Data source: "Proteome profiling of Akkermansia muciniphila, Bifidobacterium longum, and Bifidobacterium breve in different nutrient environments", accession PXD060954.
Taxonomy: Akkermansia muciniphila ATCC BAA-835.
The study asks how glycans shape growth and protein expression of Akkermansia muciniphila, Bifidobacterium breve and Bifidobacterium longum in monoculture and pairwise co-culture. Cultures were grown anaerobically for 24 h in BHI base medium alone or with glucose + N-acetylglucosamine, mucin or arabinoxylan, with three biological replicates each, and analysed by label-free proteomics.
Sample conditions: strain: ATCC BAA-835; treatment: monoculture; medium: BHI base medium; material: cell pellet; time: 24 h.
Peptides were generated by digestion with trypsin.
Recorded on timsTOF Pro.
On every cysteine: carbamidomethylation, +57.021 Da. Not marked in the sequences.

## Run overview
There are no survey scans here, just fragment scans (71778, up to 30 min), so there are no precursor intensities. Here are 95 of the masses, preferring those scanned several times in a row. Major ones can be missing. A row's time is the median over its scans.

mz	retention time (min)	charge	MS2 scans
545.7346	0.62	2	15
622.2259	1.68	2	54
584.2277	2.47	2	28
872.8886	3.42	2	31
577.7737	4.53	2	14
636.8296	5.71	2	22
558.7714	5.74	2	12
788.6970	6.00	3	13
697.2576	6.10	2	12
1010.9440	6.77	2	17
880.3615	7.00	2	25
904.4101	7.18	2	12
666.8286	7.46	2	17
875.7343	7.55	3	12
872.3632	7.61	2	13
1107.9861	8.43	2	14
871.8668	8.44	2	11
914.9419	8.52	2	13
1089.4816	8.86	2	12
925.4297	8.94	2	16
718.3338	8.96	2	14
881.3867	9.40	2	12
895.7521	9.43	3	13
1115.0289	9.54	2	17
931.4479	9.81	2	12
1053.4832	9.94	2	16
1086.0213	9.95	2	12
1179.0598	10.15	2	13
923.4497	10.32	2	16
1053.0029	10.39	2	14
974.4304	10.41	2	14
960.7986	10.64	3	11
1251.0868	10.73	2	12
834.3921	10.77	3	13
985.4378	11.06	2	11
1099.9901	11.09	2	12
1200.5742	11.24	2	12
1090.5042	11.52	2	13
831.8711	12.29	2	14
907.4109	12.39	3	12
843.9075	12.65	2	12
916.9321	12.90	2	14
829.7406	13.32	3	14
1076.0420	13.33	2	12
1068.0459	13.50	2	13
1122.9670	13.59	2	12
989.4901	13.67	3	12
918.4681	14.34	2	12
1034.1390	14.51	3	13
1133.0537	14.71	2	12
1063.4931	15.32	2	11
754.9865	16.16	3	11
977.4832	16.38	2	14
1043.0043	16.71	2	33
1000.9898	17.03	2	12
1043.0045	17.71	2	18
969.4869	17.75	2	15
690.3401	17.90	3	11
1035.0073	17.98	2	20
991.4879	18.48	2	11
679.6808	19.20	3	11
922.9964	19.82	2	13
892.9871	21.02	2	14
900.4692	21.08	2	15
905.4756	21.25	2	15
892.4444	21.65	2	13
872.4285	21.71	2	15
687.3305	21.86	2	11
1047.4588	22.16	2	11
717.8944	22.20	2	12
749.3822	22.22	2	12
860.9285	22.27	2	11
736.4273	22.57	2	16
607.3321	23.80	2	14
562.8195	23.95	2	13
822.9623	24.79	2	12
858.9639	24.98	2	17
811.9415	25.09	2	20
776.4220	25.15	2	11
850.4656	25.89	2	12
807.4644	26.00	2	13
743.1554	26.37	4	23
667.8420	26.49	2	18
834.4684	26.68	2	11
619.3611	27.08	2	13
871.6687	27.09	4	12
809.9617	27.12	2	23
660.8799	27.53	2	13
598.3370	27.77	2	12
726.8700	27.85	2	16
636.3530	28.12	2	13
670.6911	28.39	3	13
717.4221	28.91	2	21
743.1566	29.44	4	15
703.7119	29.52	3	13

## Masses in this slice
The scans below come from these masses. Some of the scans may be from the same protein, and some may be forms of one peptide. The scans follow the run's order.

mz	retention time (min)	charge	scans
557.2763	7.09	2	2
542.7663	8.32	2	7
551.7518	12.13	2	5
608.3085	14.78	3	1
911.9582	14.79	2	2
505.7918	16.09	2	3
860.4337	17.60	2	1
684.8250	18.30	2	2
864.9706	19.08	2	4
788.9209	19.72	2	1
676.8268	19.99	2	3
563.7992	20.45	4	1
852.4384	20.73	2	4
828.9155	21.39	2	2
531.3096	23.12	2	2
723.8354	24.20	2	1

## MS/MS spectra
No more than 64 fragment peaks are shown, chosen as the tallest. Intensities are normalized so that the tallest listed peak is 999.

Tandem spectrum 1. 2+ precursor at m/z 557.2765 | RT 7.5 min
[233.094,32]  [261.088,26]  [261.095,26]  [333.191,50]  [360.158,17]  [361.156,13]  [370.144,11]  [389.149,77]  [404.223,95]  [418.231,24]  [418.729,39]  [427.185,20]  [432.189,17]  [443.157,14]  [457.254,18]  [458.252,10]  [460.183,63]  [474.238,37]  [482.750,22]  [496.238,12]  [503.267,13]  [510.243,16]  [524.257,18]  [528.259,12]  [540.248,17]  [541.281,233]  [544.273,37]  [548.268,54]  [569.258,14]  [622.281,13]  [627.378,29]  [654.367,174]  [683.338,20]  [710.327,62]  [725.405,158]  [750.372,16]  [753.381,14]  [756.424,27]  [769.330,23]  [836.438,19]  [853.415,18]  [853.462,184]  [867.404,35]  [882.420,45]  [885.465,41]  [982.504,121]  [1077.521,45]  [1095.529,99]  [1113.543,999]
Rank 1: MEQALHASAR - 99%
Labelled peaks:
a2	233.094
b2	261.088
y3	333.191
a3	361.156
b3	389.149
y4	404.223
y8-H2O(2+)	418.231
a4	432.189
b4-NH3	443.157
b4	460.183
y9-H2O(2+)	482.750
y5-NH3	524.257
y5	541.281
prec-H2O(2+)	548.268
y6	654.367
b6	710.327
y7	725.405
y8-NH3	836.438
y8	853.462
y9	982.504
prec	1113.543

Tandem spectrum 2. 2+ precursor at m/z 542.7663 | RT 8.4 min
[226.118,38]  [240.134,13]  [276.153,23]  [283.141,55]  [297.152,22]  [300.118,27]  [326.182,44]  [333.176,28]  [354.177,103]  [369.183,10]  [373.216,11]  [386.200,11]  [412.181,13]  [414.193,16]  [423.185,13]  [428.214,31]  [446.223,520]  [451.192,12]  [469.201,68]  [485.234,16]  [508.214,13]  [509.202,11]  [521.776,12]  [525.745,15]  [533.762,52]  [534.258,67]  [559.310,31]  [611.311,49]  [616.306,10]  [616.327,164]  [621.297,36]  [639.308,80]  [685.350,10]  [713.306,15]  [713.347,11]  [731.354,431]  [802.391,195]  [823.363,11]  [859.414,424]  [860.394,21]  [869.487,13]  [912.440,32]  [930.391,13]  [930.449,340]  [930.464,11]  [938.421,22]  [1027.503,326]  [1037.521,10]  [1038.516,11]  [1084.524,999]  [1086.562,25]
Rank 1: (-17.03)-QTSQVQPGEK - 90%
Labelled peaks:
y2	276.153
b3	300.118
y3	333.176
y8-NH3(2+)	428.214
prec-H2O(2+)	533.762
prec-NH3(2+)	534.258
b9	938.421
prec	1084.524

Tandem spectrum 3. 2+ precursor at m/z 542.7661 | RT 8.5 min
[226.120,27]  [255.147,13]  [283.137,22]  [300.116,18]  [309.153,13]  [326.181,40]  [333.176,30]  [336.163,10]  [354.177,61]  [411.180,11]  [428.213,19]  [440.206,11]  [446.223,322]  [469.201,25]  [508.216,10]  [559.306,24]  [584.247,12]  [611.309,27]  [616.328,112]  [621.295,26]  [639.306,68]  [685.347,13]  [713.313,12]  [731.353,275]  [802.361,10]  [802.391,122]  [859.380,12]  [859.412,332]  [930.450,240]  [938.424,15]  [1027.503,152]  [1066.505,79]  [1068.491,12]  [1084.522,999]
The same precursor as scan 2 and at about the same time. The peaks in common include that scan's b3, b9 and y3.
Rank 1: (-17.03)-QTSQVQPGEK - 90%
Labelled peaks:
b3	300.116
y3	333.176
y8-NH3(2+)	428.213
b9	938.424
prec	1084.522

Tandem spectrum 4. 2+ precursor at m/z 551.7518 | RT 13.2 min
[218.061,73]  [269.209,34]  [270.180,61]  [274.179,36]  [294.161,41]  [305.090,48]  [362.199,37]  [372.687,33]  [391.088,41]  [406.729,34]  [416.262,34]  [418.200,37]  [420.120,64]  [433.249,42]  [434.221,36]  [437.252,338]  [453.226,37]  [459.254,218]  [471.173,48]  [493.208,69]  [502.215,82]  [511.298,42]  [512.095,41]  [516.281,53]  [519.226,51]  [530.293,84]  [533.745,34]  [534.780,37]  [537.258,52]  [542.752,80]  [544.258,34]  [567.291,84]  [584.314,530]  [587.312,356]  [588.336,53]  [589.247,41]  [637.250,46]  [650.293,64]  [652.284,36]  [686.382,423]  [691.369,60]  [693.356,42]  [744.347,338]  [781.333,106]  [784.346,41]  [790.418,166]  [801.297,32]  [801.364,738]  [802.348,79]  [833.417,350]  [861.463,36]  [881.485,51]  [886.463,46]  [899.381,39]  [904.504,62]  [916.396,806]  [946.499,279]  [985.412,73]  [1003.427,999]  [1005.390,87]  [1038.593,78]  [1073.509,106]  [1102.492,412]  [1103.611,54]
Rank 1: VSDGCFYVR - 99%
Labelled peaks:
int(GC)	218.061
int(SDGC)	420.120
y3	437.252
y8-H2O(2+)	493.208
y8(2+)	502.215
prec-H2O(2+)	542.752
y4-NH3	567.291
y4	584.314
y5	744.347
y6-NH3	784.346
y6	801.364
y7-NH3	899.381
y7	916.396
y8-H2O	985.412
y8	1003.427
prec	1102.492
Likely interfering peptide: GVLM(+15.99)VGAPGTGK (2+, m/z 551.80): b3 270.180, y5 459.254, b5 516.281, y6 530.293, y7 587.312, y8 686.382, y9 833.417, y10 946.499

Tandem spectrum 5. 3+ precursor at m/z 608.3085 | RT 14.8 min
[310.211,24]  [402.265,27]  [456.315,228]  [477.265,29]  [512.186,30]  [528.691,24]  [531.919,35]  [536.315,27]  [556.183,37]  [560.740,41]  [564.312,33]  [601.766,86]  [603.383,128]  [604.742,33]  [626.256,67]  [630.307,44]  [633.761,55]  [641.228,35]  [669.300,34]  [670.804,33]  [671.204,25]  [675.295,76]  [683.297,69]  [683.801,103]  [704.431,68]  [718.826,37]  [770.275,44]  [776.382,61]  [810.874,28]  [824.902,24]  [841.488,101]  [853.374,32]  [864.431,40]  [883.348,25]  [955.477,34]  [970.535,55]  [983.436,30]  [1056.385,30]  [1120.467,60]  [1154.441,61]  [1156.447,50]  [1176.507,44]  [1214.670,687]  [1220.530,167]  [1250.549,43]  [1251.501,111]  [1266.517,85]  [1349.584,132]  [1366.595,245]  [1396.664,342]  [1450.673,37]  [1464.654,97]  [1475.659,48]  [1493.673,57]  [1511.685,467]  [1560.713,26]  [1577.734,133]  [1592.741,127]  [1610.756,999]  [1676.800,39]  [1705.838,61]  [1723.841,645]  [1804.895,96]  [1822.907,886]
Rank 1: VLVDHCEEHTFPLVK - 99%
Labelled peaks:
int(PLV)	310.211
y4	456.315
int(VDHC)	512.186
a5	536.315
int(HCEE)	556.183
b5	564.312
b10-H2O(2+)	601.766
y5	603.383
y10(2+)	630.307
b11-H2O(2+)	675.295
y6	704.431
y7	841.488
y8	970.535
b10	1220.530
b11-H2O	1349.584
y11	1396.664
b12	1464.654
y12-H2O	1493.673
y12	1511.685
b13	1577.734
y13-H2O	1592.741
y13	1610.756
b14	1676.800
y14-H2O	1705.838
y14	1723.841
prec	1822.907

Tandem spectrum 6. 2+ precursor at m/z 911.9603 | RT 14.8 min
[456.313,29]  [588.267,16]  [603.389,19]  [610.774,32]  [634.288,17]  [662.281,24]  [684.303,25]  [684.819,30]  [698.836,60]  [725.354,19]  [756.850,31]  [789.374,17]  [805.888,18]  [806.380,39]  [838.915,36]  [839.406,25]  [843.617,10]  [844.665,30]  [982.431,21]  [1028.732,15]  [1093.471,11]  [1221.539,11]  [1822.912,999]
Rank 1: VLVDHCEEHTFPLVK - 99%
Labelled peaks:
y4	456.313
y5	603.389
b10(2+)	610.774
b11(2+)	684.303
y11(2+)	698.836
b13(2+)	789.374
y13(2+)	805.888
b14(2+)	838.915
b8	982.431
prec	1822.912

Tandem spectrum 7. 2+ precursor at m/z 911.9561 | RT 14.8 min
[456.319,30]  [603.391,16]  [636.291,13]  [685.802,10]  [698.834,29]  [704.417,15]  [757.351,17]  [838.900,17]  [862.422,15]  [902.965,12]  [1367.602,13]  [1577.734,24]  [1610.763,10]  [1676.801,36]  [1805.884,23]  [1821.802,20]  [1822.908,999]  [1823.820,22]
The same neutral mass as scan 5, in a different charge state and at about the same time. Shared peaks include that scan's b13, b14, y4, y5 and y13.
Rank 1: VLVDHCEEHTFPLVK - 99%
Labelled peaks:
y4	456.319
y5	603.391
y11(2+)	698.834
b14(2+)	838.900
y14(2+)	862.422
prec-H2O(2+)	902.965
b11	1367.602
b13	1577.734
y13	1610.763
b14	1676.801
prec	1822.908

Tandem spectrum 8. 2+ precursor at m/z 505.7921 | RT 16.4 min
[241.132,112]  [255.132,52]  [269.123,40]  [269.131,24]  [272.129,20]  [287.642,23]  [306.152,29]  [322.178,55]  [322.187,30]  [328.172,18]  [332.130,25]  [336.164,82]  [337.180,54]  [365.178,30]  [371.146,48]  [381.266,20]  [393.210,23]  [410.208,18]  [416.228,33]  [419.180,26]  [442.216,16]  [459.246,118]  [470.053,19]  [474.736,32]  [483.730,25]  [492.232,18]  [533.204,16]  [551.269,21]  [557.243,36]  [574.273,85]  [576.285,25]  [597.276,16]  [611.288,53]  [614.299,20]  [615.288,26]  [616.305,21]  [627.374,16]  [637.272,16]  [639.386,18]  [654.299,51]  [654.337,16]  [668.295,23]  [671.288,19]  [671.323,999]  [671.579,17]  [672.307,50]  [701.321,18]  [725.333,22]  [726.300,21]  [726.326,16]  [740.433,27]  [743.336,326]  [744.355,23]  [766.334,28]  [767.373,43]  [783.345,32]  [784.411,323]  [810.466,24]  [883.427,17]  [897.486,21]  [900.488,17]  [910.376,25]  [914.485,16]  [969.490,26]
Rank 1: LLLPDHFR - 99%
Labelled peaks:
y4(2+)	287.642
y2	322.187
y5(2+)	336.164
y3-NH3	442.216
y3	459.246
y4-NH3	557.243
y4	574.273
y5-NH3	654.299
y5	671.323
y6-NH3	767.373
y6	784.411
y7	897.486

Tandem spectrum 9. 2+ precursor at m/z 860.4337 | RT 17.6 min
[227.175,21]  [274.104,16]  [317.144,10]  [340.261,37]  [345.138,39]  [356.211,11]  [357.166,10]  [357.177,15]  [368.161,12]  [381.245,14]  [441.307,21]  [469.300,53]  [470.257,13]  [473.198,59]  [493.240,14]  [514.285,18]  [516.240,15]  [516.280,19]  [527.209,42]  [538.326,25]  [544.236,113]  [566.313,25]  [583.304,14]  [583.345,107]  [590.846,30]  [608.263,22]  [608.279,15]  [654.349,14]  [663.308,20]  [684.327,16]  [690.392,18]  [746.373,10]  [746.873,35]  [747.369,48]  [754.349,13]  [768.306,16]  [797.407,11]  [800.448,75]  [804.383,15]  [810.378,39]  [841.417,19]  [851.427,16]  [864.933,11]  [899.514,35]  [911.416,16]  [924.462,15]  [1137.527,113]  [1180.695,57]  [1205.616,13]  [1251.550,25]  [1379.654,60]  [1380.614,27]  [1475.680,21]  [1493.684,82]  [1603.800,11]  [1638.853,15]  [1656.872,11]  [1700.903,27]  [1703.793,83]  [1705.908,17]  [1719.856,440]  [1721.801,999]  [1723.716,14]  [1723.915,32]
Rank 1: LLLENPETFM(+15.99)GQSPK - 99%
Labelled peaks:
b2	227.175
b3	340.261
a4	441.307
b4	469.300
y5	516.280
b5-NH3	566.313
b5	583.345
y6	663.308
y7	810.378
prec-H2O(2+)	851.427
y8	911.416
y10	1137.527
y11	1251.550
y12	1380.614
y13-H2O	1475.680
y13	1493.684
prec	1719.856
Likely interfering peptide: NDLHQCIADAVYFR (2+, m/z 861.41): b5 608.279, b6 768.306, y7 841.417, y11 1379.654

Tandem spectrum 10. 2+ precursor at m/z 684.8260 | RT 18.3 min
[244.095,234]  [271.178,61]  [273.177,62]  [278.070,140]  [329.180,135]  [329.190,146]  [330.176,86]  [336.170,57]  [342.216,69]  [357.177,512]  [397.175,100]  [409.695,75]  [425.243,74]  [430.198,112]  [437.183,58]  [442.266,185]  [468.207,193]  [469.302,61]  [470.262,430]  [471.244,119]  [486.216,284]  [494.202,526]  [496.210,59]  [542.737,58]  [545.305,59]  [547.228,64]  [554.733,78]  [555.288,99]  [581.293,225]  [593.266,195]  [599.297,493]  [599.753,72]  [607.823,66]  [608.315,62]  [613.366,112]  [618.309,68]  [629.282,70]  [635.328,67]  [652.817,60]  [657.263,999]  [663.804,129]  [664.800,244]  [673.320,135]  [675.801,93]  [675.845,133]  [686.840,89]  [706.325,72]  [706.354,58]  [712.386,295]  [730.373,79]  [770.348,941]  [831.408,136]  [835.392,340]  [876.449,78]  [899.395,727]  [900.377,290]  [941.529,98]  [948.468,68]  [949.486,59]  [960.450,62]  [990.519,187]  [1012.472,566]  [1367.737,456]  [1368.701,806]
Rank 1: AGDILELYGM(+15.99)DR - 99%
Labelled peaks:
b3	244.095
a4	329.180
b4	357.177
y3	437.183
a5	442.266
int(ILEL)	469.302
b5	470.262
int(DILE)	471.244
y4	494.202
b6-H2O	581.293
y5-CH4SO	593.266
b6	599.297
y5	657.263
y6-CH4SO	706.354
b7	712.386
y6	770.348
y7-CH4SO	835.392
y7	899.395
y8	1012.472

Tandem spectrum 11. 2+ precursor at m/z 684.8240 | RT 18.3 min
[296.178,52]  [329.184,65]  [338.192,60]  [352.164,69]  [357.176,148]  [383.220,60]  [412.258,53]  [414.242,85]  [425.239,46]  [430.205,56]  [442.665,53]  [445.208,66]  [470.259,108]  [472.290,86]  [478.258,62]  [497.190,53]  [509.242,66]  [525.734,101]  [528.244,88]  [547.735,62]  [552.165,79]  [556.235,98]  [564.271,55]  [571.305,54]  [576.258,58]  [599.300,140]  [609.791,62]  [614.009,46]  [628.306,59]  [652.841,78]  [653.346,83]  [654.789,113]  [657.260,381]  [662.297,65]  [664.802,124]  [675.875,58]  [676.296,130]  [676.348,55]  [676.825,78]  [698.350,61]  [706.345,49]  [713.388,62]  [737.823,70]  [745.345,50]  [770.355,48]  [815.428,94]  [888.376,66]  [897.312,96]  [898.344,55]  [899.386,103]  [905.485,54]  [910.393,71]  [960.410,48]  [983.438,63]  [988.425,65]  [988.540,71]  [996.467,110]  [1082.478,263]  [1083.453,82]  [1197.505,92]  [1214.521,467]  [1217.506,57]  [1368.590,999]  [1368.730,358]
The same precursor as scan 10 and at about the same time. Shared peaks include that scan's b4, b5, b6, y5, y6 and y7.
Rank 1: AGDILELYGM(+15.99)DR - 90%
Labelled peaks:
b4	357.176
y4-CH4SO	430.205
b5	470.259
a6	571.305
b6	599.300
y5	657.260
y6-CH4SO	706.345
y6	770.355
y7	899.386

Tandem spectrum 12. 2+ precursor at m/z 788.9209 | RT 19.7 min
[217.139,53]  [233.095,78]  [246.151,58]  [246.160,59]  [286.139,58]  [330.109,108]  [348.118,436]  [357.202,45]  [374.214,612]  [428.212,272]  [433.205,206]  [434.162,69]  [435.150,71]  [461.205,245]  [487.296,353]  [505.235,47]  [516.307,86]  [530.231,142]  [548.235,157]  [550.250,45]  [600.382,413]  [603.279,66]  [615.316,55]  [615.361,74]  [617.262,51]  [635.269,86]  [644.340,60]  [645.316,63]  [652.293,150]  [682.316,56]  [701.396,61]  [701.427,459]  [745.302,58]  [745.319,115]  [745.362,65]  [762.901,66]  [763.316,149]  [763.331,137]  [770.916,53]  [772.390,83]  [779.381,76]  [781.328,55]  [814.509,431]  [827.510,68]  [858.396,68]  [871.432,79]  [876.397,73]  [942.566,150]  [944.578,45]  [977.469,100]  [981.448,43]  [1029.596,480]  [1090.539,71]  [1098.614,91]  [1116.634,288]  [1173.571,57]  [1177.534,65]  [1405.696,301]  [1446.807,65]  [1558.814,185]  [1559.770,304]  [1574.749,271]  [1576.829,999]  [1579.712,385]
Rank 1: MTDLSSQLTLIQAR - 99%
Labelled peaks:
b2	233.095
y2	246.160
b3-H2O	330.109
b3	348.118
y3	374.214
b4	461.205
y4	487.296
b5-H2O	530.231
b5	548.235
y5	600.382
y11(2+)	615.361
b6-H2O	617.262
b6	635.269
y6	701.427
b7-H2O	745.319
b7	763.331
y7	814.509
b8-H2O	858.396
b8	876.397
y8	942.566
b9	977.469
y9	1029.596
b10	1090.539
y10-H2O	1098.614
y10	1116.634
prec	1576.829

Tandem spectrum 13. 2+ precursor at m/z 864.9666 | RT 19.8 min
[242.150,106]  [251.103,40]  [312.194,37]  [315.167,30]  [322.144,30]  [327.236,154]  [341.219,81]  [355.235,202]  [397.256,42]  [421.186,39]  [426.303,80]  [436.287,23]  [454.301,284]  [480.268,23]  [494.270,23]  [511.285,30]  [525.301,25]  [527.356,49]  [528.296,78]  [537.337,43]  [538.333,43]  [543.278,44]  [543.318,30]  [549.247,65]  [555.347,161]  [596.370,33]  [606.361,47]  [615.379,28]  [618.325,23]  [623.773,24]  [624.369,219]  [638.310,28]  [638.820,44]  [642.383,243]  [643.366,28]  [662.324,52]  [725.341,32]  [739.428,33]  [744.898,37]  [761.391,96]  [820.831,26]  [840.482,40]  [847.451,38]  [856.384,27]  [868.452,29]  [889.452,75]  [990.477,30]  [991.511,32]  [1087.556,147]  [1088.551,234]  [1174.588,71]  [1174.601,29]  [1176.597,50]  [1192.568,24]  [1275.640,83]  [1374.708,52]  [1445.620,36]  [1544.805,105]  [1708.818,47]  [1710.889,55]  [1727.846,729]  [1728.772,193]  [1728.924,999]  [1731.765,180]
Rank 1: AIGIVTSPTGAVIQDMR - 99%
Labelled peaks:
b3	242.150
a4	327.236
int(VIQ)	341.219
b4	355.235
y3	421.186
b5-H2O	436.287
b5	454.301
a6	527.356
b6-H2O	537.337
y4	549.247
b6	555.347
b7-H2O	624.369
y12(2+)	638.310
b7	642.383
y5	662.324
b8	739.428
y6	761.391
b9	840.482
y8	889.452
y10	1087.556
y11	1174.588
y12	1275.640
y13	1374.708
y15	1544.805
prec	1728.924

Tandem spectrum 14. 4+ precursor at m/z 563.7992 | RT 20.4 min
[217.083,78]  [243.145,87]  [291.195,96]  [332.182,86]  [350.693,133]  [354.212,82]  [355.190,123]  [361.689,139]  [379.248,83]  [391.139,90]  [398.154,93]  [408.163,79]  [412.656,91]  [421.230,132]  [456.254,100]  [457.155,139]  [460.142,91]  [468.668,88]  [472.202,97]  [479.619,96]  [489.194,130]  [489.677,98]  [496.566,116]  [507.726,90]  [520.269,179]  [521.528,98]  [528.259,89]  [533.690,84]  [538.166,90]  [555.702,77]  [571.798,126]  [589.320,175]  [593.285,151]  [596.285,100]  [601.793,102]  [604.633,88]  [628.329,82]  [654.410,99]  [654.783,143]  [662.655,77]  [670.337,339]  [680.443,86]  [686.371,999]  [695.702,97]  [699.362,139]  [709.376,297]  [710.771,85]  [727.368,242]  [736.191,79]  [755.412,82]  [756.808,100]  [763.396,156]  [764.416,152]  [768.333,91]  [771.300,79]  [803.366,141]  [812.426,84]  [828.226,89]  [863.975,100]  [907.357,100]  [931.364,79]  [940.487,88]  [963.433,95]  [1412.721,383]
Rank 1: VACPVSILAAGADEVIPPHHAK - 60%
Labelled peaks:
y10(2+)	571.798
y5	589.320
b6-H2O	596.285
y6	686.371
b7-H2O	709.376
b7	727.368
y15(2+)	763.396
b19-H2O(2+)	940.487
y14	1412.721

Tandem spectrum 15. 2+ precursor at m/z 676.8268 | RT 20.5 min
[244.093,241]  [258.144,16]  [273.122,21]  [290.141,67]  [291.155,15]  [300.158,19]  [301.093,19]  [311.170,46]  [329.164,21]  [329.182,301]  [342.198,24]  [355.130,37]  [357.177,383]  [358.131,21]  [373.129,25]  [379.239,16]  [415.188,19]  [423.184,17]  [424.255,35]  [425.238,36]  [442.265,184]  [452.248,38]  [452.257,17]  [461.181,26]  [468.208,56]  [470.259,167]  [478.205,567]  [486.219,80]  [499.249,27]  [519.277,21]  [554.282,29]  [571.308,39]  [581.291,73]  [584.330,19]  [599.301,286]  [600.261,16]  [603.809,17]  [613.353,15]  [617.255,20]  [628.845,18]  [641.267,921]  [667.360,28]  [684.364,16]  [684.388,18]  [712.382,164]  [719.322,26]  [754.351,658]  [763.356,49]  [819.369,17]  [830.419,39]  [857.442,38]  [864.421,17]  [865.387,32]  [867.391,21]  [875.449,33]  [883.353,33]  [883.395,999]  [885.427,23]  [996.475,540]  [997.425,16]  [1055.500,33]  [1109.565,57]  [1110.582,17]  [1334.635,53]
Relative to scan 11, this peptide measures about 15.99 Da lighter. The peaks in common include scan 11's b4, b5 and b6. Shifted by that mass: scan 11's y5 to 641.267, y6 to 754.351, y7 to 883.395.
Rank 1: AGDILELYGMDR - 99%
Labelled peaks:
b3	244.093
y2-NH3	273.122
y2	290.141
a4	329.182
int(DIL)	342.198
b4	357.177
a5	442.265
b5-H2O	452.248
y4-NH3	461.181
b5	470.259
y4	478.205
int(LELY)	519.277
a6	571.308
b6-H2O	581.291
b6	599.301
y5	641.267
a7	684.388
b7	712.382
y6	754.351
b8-H2O	857.442
y7-H2O	865.387
b8	875.449
y7	883.395
y8	996.475
y9	1109.565

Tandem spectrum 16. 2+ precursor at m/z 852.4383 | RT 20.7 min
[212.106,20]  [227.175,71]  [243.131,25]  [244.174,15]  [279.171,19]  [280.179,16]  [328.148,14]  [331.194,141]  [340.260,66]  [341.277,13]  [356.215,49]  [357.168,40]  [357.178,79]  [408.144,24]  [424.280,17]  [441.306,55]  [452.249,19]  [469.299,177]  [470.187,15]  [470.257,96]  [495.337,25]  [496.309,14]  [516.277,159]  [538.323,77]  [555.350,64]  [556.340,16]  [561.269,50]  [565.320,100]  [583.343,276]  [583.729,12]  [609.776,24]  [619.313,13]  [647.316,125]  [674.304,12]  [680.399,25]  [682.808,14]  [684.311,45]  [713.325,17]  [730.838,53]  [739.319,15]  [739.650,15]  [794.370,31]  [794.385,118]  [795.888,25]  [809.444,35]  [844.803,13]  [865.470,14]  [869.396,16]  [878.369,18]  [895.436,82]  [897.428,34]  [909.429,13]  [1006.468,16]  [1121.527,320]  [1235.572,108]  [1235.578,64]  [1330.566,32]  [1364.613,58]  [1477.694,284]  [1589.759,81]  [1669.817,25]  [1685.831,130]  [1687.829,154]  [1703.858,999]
Compared with scan 9, this peptide measures about 15.99 Da lighter. The peaks in common include that scan's b2, b3, b4, b5 and y5. Shifted by that mass: scan 9's y6 to 647.316, y7 to 794.385, y8 to 895.436, y10 to 1121.527, y11 to 1235.572.
Rank 1: LLLENPETFMGQSPK - 99%
Labelled peaks:
b2	227.175
int(LE)	243.131
int(PET)	328.148
y3	331.194
b3	340.260
int(LLE)	356.215
int(LEN)	357.178
a4	441.306
b4	469.299
int(ENPE)	470.187
int(LLEN)	470.257
y5	516.277
a5	555.350
y10(2+)	561.269
b5	583.343
y11-NH3(2+)	609.776
y6	647.316
y12-NH3(2+)	674.304
b6	680.399
y12(2+)	682.808
y13-NH3(2+)	730.838
y7	794.385
y14(2+)	795.888
b7	809.444
y8	895.436
y9-H2O	1006.468
y10	1121.527
y11	1235.572
y12	1364.613
y13	1477.694
prec	1703.858

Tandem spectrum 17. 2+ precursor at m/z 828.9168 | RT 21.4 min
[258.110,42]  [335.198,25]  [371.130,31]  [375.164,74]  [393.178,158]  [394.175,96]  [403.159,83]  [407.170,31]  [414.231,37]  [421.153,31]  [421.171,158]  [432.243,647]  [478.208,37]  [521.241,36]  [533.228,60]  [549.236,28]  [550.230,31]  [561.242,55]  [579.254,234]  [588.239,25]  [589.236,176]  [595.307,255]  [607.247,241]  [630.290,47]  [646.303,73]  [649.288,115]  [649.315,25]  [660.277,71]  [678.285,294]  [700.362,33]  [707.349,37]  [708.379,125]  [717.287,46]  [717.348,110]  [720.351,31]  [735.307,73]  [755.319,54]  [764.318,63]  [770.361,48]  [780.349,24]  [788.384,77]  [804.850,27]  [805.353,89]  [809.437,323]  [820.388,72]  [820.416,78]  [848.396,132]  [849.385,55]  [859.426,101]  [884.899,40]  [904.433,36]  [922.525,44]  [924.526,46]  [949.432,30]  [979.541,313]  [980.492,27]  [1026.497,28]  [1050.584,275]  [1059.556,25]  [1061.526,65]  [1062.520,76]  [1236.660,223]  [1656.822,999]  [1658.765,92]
Rank 1: EAGYWAGLTLYPTSK - 99%
Labelled peaks:
b3	258.110
a4	393.178
b4-H2O	403.159
int(GYW)	407.170
y4-H2O	414.231
b4	421.171
y4	432.243
int(AGYW)	478.208
a5	579.254
b5-H2O	589.236
y5	595.307
b5	607.247
b6-H2O	660.277
b6	678.285
y12(2+)	700.362
y6	708.379
b7-H2O	717.287
y13-NH3(2+)	720.351
b7	735.307
y7	809.437
b8	848.396
y8	922.525
b9	949.432
y9	979.541
y10	1050.584
b10	1062.520
y11	1236.660
prec	1656.822

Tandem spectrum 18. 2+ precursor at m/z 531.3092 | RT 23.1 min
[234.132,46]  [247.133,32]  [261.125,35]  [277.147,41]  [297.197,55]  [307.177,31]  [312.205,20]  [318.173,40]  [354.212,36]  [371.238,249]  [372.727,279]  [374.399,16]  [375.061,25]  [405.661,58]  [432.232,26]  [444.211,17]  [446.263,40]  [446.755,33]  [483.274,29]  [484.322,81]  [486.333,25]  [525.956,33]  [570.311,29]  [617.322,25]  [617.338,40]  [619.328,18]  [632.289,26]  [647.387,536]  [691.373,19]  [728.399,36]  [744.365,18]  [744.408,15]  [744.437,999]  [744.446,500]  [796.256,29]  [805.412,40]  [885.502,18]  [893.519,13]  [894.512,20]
Rank 1: GLFPYLPVR - 99%
Labelled peaks:
y3-NH3	354.212
y3	371.238
y6(2+)	372.727
y7(2+)	446.263
y4	484.322
y5	647.387
b6	691.373
y6	744.437

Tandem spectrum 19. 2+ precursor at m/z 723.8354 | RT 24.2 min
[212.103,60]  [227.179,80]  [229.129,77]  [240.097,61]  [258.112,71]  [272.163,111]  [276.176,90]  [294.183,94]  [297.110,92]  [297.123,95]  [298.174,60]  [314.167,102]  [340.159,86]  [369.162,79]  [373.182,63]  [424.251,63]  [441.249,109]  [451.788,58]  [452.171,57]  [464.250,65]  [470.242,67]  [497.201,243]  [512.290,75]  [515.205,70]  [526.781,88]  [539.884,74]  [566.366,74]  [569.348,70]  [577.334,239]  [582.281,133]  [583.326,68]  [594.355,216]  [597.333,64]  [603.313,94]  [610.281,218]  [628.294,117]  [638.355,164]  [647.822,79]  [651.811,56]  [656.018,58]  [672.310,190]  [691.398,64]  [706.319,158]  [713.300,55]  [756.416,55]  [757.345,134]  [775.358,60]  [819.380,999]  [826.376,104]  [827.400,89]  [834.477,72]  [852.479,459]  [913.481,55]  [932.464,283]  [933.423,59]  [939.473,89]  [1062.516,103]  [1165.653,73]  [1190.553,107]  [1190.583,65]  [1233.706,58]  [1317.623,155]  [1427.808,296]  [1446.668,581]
Rank 1: EQGAEIFCAFFK - 99%
Labelled peaks:
b2-H2O	240.097
b2	258.112
y2	294.183
b3-H2O	297.123
int(AEI)	314.167
y3	441.249
b5-H2O	497.201
y4	512.290
b5	515.205
b6-H2O	610.281
b6	628.294
y5	672.310
b7-H2O	757.345
b7	775.358
y6	819.380
y7	932.464
y11	1317.623
prec	1446.668

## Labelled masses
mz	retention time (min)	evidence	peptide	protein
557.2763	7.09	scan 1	MEQALHASAR	xseA
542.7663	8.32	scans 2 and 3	(-17.03)-QTSQVQPGEK	a variant or close relative of xseA
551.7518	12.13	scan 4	VSDGCFYVR	xseA
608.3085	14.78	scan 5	VLVDHCEEHTFPLVK	TatD-related deoxyribonuclease (B2UQT2)
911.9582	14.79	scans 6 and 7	VLVDHCEEHTFPLVK	TatD-related deoxyribonuclease (B2UQT2)
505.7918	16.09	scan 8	LLLPDHFR	Hydrolase of the alpha/beta superfamily (B2UNV0)
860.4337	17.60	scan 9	LLLENPETFM(+15.99)GQSPK	TatD-related deoxyribonuclease (B2UQT2)
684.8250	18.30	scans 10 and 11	AGDILELYGM(+15.99)DR	TatD-related deoxyribonuclease (B2UQT2)
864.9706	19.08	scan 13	AIGIVTSPTGAVIQDMR	xseA
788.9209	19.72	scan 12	MTDLSSQLTLIQAR	xseA
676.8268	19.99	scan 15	AGDILELYGMDR	TatD-related deoxyribonuclease (B2UQT2)
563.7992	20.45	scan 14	VACPVSILAAGADEVIPPHHAK (uncertain)	Hydrolase of the alpha/beta superfamily (B2UNV0), if the peptide is right
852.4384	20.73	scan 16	LLLENPETFMGQSPK	TatD-related deoxyribonuclease (B2UQT2)
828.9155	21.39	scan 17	EAGYWAGLTLYPTSK	TatD-related deoxyribonuclease (B2UQT2)
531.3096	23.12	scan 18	GLFPYLPVR	Hydrolase of the alpha/beta superfamily (B2UNV0)
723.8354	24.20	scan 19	EQGAEIFCAFFK	xseA

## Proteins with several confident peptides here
- Scans 1, 2, 3, 4, 12, 13 and 19: 6 peptides of Exodeoxyribonuclease 7 large subunit (xseA, B2UMI1) or of its close relatives.
- Scans 5, 6, 7, 9, 10, 11, 15, 16 and 17: 4 peptides of TatD-related deoxyribonuclease (Amuc_0988, B2UQT2). These scans cover residues 167-196, 202-213 and 250-264 of its 271 residues.
- Scans 8 and 18: 2 peptides of Hydrolase of the alpha/beta superfamily (Amuc_0482, B2UNV0). These scans cover residues 188-204 of its 272 residues. Scan 14 may belong here too.